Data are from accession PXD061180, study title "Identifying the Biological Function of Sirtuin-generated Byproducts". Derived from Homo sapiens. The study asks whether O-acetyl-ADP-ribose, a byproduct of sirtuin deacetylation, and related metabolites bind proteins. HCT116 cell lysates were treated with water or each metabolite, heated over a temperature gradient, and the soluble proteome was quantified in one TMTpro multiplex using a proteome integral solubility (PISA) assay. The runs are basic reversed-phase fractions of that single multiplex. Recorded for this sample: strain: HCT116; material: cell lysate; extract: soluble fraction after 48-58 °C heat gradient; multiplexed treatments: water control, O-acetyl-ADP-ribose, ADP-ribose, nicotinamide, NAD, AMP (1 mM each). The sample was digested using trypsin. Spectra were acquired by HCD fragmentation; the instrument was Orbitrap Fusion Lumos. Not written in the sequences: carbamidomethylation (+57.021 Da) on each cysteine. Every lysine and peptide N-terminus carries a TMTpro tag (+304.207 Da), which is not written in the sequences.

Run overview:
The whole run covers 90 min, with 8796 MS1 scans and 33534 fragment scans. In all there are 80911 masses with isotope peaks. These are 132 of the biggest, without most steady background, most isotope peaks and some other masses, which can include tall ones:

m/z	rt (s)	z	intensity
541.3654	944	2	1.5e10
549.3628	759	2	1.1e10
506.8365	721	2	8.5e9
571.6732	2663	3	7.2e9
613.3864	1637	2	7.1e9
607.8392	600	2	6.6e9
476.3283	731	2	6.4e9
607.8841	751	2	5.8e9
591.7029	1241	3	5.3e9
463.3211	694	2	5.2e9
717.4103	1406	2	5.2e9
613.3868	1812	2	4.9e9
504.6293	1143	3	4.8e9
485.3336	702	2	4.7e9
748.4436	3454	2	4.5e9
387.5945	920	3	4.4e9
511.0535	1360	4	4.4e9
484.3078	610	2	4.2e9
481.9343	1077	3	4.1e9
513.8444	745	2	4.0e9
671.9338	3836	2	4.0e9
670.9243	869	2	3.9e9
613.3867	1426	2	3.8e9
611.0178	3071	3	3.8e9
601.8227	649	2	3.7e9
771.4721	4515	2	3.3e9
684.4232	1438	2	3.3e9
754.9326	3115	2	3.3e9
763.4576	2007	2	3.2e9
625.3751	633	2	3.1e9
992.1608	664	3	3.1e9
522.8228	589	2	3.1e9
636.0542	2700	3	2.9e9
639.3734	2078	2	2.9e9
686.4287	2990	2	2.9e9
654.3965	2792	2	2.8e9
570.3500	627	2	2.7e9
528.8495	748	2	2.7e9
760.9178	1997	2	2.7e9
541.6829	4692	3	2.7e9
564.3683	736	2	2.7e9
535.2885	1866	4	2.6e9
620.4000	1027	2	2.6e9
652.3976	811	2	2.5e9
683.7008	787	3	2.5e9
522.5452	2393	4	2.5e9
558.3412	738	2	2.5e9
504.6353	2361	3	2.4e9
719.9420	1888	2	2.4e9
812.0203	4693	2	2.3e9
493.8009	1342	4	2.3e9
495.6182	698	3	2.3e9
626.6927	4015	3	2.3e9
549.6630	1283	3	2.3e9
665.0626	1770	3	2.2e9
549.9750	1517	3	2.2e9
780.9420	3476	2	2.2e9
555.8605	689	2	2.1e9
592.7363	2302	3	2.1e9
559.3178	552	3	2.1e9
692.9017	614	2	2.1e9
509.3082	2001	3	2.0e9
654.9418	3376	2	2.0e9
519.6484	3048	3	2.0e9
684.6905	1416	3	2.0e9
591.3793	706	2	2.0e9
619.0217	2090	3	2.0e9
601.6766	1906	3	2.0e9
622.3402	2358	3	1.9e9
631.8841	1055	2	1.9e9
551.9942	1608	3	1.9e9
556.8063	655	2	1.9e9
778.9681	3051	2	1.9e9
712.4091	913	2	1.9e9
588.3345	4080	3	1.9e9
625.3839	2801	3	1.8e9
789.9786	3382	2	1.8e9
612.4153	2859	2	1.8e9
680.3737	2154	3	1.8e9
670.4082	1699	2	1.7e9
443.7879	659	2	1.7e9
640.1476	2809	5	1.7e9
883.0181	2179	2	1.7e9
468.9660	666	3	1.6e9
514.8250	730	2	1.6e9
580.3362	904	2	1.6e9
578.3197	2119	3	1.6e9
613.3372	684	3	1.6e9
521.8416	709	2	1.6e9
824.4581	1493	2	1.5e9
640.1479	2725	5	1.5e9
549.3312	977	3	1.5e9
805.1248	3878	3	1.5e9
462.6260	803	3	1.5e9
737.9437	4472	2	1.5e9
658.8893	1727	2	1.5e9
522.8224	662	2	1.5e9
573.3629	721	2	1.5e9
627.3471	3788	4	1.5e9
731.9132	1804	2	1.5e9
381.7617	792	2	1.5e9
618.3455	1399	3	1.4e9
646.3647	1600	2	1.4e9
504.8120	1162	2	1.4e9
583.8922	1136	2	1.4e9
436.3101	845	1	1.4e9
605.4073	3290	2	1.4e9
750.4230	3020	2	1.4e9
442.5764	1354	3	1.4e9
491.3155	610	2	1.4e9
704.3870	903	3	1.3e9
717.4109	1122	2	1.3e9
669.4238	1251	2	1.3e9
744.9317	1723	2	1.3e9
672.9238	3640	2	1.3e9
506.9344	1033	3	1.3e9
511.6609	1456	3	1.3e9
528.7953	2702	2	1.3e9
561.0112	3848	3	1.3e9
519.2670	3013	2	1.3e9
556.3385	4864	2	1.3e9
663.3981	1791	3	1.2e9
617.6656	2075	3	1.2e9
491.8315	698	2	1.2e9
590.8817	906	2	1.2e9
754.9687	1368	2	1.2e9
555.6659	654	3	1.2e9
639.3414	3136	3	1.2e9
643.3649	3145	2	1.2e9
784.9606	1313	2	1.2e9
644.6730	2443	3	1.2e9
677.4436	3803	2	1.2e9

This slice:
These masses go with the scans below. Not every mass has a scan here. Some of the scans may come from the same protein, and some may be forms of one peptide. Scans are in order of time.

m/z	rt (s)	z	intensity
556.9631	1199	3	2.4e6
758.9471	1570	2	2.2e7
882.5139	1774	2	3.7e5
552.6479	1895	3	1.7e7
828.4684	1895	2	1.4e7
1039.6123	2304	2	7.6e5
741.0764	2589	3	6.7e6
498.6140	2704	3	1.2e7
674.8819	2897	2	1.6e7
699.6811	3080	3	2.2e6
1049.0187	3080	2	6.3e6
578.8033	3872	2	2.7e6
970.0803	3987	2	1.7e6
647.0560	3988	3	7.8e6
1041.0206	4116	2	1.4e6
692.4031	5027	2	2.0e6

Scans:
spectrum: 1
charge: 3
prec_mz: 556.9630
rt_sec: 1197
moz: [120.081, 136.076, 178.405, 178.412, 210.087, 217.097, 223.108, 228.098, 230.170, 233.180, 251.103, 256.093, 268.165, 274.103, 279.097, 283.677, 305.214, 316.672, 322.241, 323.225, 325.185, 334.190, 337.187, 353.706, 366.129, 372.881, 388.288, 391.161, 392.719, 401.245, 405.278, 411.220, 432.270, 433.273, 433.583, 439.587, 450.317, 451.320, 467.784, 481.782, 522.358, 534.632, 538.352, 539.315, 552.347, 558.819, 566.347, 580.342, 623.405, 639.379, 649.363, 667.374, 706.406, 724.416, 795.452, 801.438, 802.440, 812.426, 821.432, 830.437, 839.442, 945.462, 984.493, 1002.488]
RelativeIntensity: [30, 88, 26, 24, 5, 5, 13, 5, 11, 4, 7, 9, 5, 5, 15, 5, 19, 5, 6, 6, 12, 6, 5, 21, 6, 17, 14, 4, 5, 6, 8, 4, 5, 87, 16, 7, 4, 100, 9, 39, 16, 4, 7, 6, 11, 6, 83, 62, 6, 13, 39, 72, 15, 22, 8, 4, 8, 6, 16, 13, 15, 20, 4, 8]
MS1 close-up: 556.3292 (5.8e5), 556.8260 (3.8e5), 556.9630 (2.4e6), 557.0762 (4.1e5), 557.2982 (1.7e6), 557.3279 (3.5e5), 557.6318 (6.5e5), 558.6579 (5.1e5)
Possible identities:
1) QFSYDGTDK (99%)
Source protein: Pleckstrin homology-like domain family B member 2 (PHLDB2, Q86SQ0)
Fragment ions: 120.081 imm(F), 136.076 imm(Y), 223.108 internal SY-CO, 251.103 internal SY, 256.093 internal DGT-H2O, 274.103 internal DGT, 279.097 internal YD, 283.677 y2 2+, 305.214 tag ion, 353.706 y4-H2O 2+, 366.129 internal SYD, 405.278 a1, 411.220 y5-H2O 2+, 433.273 b1, 451.320 y1, 552.347 a2, 566.347 y2, 580.342 b2, 639.379 a3, 649.363 b3-H2O, 667.374 b3, 706.406 y4-H2O, 724.416 y4, 802.440 a4, 812.426 b4-H2O, 821.432 y5-H2O, 830.437 b4, 839.442 y5, 945.462 b5, 1002.488 b6

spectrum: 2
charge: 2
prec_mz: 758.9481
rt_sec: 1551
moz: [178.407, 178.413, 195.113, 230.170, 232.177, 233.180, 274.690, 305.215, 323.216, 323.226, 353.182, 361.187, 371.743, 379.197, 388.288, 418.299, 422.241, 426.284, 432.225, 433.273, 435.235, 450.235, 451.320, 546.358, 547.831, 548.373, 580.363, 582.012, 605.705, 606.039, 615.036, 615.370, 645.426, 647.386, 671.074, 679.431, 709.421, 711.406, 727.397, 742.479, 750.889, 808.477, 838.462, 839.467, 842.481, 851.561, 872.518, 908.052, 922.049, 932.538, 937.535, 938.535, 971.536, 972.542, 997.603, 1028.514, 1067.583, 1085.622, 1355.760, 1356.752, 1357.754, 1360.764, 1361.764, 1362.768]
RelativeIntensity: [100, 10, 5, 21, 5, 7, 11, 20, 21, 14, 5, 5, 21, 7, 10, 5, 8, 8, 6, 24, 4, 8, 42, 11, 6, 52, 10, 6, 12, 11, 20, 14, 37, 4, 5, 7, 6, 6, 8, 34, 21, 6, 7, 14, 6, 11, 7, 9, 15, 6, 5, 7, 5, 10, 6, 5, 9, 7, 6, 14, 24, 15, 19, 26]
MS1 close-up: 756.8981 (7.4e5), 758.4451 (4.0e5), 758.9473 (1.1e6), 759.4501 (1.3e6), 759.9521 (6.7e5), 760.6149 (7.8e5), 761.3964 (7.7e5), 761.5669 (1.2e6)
Possible identities:
1) QIYEVEK (90%)
Source protein: Large ribosomal subunit protein uL1m (MRPL1, Q9BYD6)
Fragment ions: 305.215 tag ion, 433.273 b1, 451.320 y1, 546.358 b2, 580.363 y2, 679.431 y3, 709.421 b3, 808.477 y4, 838.462 b4, 937.535 b5, 971.536 y5

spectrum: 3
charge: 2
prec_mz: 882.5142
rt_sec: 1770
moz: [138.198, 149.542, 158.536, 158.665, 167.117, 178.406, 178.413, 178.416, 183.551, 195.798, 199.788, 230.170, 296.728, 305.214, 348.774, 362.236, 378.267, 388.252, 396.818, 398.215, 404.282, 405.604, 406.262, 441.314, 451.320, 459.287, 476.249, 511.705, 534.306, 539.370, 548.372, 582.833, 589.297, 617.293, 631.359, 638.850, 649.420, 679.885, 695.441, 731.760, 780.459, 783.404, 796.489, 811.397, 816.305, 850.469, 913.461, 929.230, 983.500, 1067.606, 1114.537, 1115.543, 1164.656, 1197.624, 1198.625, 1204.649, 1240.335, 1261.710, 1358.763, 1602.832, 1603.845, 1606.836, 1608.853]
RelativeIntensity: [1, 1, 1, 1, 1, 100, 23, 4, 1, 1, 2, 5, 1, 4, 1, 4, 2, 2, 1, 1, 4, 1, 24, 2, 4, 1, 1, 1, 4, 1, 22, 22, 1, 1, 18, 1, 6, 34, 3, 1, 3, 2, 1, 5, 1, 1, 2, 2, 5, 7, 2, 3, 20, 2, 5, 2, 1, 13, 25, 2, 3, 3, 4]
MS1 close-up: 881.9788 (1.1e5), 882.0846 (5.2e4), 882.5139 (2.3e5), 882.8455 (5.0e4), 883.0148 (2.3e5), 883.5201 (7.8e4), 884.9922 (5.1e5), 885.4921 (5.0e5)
Possible identities:
1) TPPPPSSTFPK (99%)
Source protein: Pleckstrin homology-like domain family B member 2 (PHLDB2, Q86SQ0)
Fragment ions: 305.214 tag ion, 378.267 a1, 406.262 b1, 451.320 y1, 476.249 internal PPPPS, 534.306 y7 2+, 548.372 y2, 582.833 y8 2+, 617.293 internal PPSSTF, 631.359 y9 2+, 679.885 y10 2+, 695.441 y3, 796.489 y4, 1067.606 y7, 1164.656 y8, 1261.710 y9, 1358.763 y10

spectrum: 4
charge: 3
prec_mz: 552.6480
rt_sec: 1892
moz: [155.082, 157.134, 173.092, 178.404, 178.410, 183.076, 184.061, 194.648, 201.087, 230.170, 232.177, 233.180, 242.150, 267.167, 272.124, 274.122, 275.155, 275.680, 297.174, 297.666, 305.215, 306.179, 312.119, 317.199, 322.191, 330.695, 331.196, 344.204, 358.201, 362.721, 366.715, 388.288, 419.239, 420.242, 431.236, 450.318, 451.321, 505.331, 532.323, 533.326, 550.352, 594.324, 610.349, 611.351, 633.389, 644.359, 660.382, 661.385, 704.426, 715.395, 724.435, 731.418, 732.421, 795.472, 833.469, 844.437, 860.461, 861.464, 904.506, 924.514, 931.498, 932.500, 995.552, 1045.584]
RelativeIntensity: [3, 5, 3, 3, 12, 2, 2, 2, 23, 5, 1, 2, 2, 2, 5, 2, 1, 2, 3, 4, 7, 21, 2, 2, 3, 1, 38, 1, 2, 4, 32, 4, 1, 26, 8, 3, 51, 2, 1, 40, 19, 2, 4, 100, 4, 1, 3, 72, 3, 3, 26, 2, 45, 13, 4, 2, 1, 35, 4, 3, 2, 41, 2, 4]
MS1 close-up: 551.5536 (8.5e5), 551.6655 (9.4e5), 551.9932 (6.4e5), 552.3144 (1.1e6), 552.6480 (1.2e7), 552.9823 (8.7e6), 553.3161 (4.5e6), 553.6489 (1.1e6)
Possible identities:
1) DLQAEALCK (99%)
Source protein: BAG family molecular chaperone regulator 1 (BAG1, Q99933)
Fragment ions: 173.092 internal AE-CO, 183.076 internal AE-H2O, 201.087 internal AE, 242.150 internal LQ, 272.124 internal AEA, 274.122 internal LC, 297.666 y2-NH3 2+, 305.215 tag ion, 306.179 y2 2+, 362.721 y3 2+, 420.242 b1, 451.321 y1, 505.331 a2, 533.326 b2, 594.324 y2-NH3, 611.351 y2, 633.389 a3, 644.359 b3-NH3, 661.385 b3, 704.426 a4, 715.395 b4-NH3, 724.435 y3, 732.421 b4, 795.472 y4, 833.469 a5, 844.437 b5-NH3, 861.464 b5, 904.506 a6, 924.514 y5, 932.500 b6, 995.552 y6, 1045.584 b7

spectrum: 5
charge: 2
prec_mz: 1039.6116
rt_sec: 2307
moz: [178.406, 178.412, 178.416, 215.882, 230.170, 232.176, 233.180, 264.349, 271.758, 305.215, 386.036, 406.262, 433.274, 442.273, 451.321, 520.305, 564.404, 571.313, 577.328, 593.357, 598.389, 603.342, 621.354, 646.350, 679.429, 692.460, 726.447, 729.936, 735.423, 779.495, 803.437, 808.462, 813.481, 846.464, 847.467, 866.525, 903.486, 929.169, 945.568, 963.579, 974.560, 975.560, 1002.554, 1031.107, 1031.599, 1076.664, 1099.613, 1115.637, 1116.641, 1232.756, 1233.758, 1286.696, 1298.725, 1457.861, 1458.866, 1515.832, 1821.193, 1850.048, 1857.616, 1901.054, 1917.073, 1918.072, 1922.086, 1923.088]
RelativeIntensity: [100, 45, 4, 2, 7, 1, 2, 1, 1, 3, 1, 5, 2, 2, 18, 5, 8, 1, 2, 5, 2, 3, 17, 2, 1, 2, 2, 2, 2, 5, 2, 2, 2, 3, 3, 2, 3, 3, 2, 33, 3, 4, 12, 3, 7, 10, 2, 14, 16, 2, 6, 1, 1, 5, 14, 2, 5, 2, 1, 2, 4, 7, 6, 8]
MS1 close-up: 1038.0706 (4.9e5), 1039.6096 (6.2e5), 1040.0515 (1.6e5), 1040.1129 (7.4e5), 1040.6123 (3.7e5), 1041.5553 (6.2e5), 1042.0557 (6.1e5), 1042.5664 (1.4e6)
Possible identities:
1) TNTPQGVLPSSQLK (99%)
Source protein: Cyclin-dependent kinase 13 (CDK13, Q14004)
Fragment ions: 305.215 tag ion, 406.262 b1, 451.321 y1, 520.305 b2, 564.404 y2, 593.357 a3, 603.342 b3-H2O, 621.354 b3, 692.460 y3, 779.495 y4, 846.464 b5, 866.525 y5, 903.486 b6, 945.568 y6-H2O, 963.579 y6, 974.560 a7, 975.560 a7 isotope, 1002.554 b7, 1076.664 y7, 1115.637 b8, 1116.641 b8 isotope, 1232.756 y9, 1457.861 y11

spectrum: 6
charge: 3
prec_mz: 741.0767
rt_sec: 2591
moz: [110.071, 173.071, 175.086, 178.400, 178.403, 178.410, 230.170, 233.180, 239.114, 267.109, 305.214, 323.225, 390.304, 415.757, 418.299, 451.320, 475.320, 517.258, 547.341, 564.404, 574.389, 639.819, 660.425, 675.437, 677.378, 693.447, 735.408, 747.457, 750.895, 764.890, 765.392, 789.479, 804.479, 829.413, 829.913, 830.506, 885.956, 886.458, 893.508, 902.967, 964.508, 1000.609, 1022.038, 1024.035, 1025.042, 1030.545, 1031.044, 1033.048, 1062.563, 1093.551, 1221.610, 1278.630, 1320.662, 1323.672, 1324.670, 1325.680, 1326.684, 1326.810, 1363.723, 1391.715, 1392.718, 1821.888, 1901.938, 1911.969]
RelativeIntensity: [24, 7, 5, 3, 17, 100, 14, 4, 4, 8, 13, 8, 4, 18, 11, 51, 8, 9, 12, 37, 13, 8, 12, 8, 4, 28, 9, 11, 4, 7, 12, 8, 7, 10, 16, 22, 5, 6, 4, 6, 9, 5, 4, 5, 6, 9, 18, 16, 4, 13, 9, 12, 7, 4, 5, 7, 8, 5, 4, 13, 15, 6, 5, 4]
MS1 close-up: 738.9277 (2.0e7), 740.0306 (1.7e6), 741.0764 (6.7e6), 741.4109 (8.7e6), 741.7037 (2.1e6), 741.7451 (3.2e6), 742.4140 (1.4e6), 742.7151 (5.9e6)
Possible identities:
1) LELSGCEQGLHEIK (99%)
Source protein: Methylated-DNA--protein-cysteine methyltransferase (MGMT, P16455)
Fragment ions: 110.071 imm(H), 239.114 internal HE-CO, 267.109 internal HE, 305.214 tag ion, 390.304 a1, 415.757 y4 2+, 418.299 b1, 451.320 y1, 547.341 b2, 564.404 y2, 660.425 b3, 675.437 y3-H2O, 693.447 y3, 735.408 precursor-NH3 3+, 747.457 b4, 764.890 b11 2+, 765.392 b11 2+ isotope, 804.479 b5, 829.413 b12 2+, 829.913 b12 2+ isotope, 830.506 y4, 885.956 b13 2+, 886.458 b13 2+ isotope, 964.508 b6, 1000.609 y6, 1093.551 b7, 1221.610 b8, 1278.630 b9, 1363.723 a10, 1391.715 b10, 1392.718 b10 isotope

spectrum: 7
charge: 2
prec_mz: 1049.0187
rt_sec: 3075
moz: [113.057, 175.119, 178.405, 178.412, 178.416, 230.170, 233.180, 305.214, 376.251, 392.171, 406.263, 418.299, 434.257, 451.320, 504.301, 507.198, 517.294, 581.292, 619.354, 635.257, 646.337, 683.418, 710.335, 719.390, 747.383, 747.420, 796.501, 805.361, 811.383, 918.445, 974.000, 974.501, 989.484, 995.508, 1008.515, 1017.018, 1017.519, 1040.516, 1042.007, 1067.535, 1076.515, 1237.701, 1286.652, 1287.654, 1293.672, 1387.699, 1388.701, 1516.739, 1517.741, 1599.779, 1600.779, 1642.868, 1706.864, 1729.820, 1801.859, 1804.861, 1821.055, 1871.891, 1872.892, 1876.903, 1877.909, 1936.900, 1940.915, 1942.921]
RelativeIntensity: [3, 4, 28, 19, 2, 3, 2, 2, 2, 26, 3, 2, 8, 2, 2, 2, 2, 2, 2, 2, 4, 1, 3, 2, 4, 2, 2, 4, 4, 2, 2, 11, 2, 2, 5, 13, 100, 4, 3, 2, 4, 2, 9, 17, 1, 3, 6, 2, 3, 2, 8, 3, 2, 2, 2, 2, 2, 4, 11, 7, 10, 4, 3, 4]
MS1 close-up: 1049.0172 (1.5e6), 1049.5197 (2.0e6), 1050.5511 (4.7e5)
Possible identities:
1) EM(+15.99)ETPLSALGIQDGCR (99%)
Source protein: BAG family molecular chaperone regulator 1 (BAG1, Q99933)
Fragment ions: 175.119 y1, 305.214 tag ion, 392.171 y3, 406.263 a1, 434.257 b1, 507.198 y4, 517.294 b2-CH4SO, 581.292 b2, 635.257 y5, 646.337 b3-CH4SO, 710.335 b3, 747.383 b4-CH4SO, 805.361 y7, 811.383 b4, 918.445 y8, 989.484 y9, 1017.018 precursor-CH4SO 2+, 1076.515 y10, 1286.652 y12, 1387.699 y13, 1516.739 y14, 1517.741 y14 isotope, 1599.779 y15-CH4SO

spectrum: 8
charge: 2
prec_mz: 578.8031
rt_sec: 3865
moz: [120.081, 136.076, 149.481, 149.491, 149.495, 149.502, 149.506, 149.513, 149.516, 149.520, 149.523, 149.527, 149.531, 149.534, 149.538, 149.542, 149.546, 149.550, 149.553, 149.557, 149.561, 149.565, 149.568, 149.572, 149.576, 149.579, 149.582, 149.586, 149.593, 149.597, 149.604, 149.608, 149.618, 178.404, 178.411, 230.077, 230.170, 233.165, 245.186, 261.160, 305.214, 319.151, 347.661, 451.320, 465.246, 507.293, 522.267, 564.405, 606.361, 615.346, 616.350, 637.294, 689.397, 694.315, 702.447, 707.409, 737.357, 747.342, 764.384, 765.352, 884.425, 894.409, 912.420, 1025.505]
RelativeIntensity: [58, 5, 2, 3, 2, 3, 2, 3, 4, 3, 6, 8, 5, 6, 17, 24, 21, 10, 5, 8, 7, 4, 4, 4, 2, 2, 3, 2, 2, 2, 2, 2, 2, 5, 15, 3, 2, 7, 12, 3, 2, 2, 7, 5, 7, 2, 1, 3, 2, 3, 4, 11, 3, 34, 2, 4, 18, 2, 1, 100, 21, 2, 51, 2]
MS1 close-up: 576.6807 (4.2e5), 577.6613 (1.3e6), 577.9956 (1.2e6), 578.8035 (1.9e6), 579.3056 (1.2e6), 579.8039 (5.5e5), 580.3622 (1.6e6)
Possible identities:
1) CGDGAFLL (99%)
Source protein: Paraspeckle component 1 (PSPC1, Q8WXF1)
Fragment ions: 120.081 imm(F), 230.077 internal GDG, 233.165 internal FL-CO, 245.186 y2, 261.160 internal FL, 305.214 tag ion, 465.246 b1, 522.267 b2, 637.294 b3, 694.315 b4, 737.357 a5, 747.342 b5-H2O, 765.352 b5, 884.425 a6, 894.409 b6-H2O, 912.420 b6, 1025.505 b7

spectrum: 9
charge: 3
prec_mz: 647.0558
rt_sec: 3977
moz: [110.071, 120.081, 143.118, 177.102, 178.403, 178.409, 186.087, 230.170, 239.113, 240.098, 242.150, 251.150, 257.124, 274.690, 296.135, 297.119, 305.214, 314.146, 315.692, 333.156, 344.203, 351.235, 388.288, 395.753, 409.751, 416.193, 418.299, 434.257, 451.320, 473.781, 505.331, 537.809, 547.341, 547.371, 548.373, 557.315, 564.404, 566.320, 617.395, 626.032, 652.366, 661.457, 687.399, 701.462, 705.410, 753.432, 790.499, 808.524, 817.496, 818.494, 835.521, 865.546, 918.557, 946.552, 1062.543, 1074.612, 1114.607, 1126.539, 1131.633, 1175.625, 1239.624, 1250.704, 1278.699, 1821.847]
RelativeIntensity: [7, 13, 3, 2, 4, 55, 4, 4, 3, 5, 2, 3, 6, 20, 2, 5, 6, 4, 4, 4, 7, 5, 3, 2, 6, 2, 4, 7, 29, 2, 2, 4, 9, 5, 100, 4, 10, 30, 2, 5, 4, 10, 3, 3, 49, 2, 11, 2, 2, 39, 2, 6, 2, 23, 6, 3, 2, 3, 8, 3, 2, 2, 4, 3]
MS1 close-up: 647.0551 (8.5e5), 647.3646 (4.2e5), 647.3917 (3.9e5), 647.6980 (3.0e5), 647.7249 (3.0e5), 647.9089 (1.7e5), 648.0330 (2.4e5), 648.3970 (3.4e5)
Possible identities:
1) ELTGIQQGFLPK (99%)
Source protein: BAG family molecular chaperone regulator 1 (BAG1, Q99933)
Fragment ions: 120.081 imm(F), 186.087 internal QG, 242.150 internal IQ, 257.124 internal QQ, 274.690 y2 2+, 305.214 tag ion, 314.146 internal QQG, 333.156 internal QGF, 434.257 b1, 451.320 y1, 547.341 b2, 548.373 y2, 661.457 y3, 687.399 b4-H2O, 705.410 b4, 790.499 a5, 808.524 y4, 818.494 b5, 865.546 y5, 918.557 a6, 946.552 b6, 1074.612 b7, 1114.607 b8-NH3, 1131.633 b8, 1250.704 a9, 1278.699 b9
Probably co-isolated: ISM(+15.99)PDFDLHLK/3 at m/z 647.36, with 505.331 b2, 564.404 y2, 652.366 b3, 701.462 y3, 1126.539 b7, 1239.624 b8

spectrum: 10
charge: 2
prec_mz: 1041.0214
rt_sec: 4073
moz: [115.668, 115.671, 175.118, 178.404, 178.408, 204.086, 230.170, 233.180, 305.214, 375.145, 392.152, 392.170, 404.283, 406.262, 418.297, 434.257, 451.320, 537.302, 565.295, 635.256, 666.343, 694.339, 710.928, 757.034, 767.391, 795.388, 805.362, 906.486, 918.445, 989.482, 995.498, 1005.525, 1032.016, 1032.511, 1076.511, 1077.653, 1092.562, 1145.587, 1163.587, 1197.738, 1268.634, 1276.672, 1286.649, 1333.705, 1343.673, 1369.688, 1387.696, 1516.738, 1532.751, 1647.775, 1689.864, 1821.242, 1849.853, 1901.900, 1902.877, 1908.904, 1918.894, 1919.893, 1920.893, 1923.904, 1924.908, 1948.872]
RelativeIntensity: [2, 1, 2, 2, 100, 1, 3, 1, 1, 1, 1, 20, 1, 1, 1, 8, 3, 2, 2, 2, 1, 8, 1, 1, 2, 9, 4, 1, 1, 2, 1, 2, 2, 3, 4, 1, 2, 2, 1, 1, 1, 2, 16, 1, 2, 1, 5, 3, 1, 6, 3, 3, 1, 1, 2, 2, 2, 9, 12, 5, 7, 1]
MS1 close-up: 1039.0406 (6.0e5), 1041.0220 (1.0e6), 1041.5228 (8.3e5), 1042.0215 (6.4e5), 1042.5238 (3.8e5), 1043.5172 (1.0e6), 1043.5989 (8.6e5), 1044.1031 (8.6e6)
Relative to scan 7, the neutral mass is about 15.99 Da lighter. The peaks in common include that scan's y5, y7, y8, y9, y10, y12, y13 and y14. Moved by the same mass: scan 7's b2 to 565.295, b3 to 694.339, b4 to 795.388.
Possible identities:
1) EMETPLSALGIQDGCR (99%)
Source protein: BAG family molecular chaperone regulator 1 (BAG1, Q99933)
Fragment ions: 175.118 y1, 305.214 tag ion, 375.145 y3-NH3, 392.170 y3, 406.262 a1, 434.257 b1, 537.302 a2, 565.295 b2, 635.256 y5, 666.343 a3, 694.339 b3, 767.391 a4, 795.388 b4, 805.362 y7, 918.445 y8, 989.482 y9, 1005.525 b6, 1032.016 precursor-H2O 2+, 1032.511 precursor-NH3 2+, 1076.511 y10, 1092.562 b7, 1145.587 b8-H2O, 1163.587 b8, 1268.634 y12-H2O, 1276.672 b9, 1286.649 y12, 1333.705 b10, 1369.688 y13-H2O, 1387.696 y13, 1516.738 y14, 1647.775 y15, 1689.864 b13

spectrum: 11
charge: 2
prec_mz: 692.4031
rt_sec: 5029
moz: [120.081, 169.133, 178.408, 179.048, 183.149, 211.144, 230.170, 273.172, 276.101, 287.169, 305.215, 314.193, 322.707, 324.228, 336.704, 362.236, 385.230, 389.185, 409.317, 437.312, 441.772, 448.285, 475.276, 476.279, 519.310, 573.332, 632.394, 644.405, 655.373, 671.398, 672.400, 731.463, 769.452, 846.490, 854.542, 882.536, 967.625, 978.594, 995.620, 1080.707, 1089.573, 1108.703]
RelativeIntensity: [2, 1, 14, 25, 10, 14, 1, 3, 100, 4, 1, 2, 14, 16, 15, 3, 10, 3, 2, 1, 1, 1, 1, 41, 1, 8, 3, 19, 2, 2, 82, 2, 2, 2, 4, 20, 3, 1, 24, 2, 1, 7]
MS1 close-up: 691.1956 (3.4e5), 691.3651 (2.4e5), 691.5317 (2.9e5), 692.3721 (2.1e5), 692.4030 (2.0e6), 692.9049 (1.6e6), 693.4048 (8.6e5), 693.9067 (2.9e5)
Possible identities:
1) GNPVPILIPC (99%)
Source protein: Methylated-DNA--protein-cysteine methyltransferase (MGMT, P16455)
Fragment ions: 179.048 y1, 183.149 internal PI-CO, 211.144 internal PI, 276.101 y2, 305.215 tag ion, 324.228 internal PIL, 362.236 b1, 389.185 y3, 437.312 internal PILI, 448.285 a2, 476.279 b2, 573.332 b3, 644.405 a4, 655.373 b4-NH3, 672.400 b4, 769.452 b5, 854.542 a6, 882.536 b6, 967.625 a7, 978.594 b7-NH3, 995.620 b7, 1080.707 a8, 1108.703 b8

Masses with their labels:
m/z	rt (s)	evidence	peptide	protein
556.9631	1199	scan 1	QFSYDGTDK	PHLDB2
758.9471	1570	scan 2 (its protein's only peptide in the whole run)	QIYEVEK	MRPL1 (rests on one peptide)
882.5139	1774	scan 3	TPPPPSSTFPK	PHLDB2
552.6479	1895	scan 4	DLQAEALCK	BAG1
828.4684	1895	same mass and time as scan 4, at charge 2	DLQAEALCK	BAG1
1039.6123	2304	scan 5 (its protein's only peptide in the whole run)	TNTPQGVLPSSQLK	CDK13 (rests on one peptide)
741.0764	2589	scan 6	LELSGCEQGLHEIK	MGMT
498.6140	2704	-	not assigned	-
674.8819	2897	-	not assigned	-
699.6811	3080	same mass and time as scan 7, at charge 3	EM(+15.99)ETPLSALGIQDGCR	BAG1
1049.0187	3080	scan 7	EM(+15.99)ETPLSALGIQDGCR	BAG1
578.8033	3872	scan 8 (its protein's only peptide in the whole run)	CGDGAFLL	PSPC1 (rests on one peptide)
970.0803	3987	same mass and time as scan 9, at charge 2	ELTGIQQGFLPK	BAG1
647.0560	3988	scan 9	ELTGIQQGFLPK	BAG1
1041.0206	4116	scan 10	EMETPLSALGIQDGCR	BAG1
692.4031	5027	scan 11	GNPVPILIPC	MGMT

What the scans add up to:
- Scans 1 and 3: 2 peptides of Pleckstrin homology-like domain family B member 2 (PHLDB2, Q86SQ0). These scans cover residues 93-101 and 550-560 of its 1253 residues.
- Scans 4, 7, 9 and 10: 3 peptides of BAG family molecular chaperone regulator 1 (BAG1, Q99933). These scans cover residues 199-214 and 253-273 of its 345 residues.
- Scans 6 and 11: 2 peptides of Methylated-DNA--protein-cysteine methyltransferase (MGMT, P16455). These scans cover residues 19-32 and 136-145 of its 207 residues.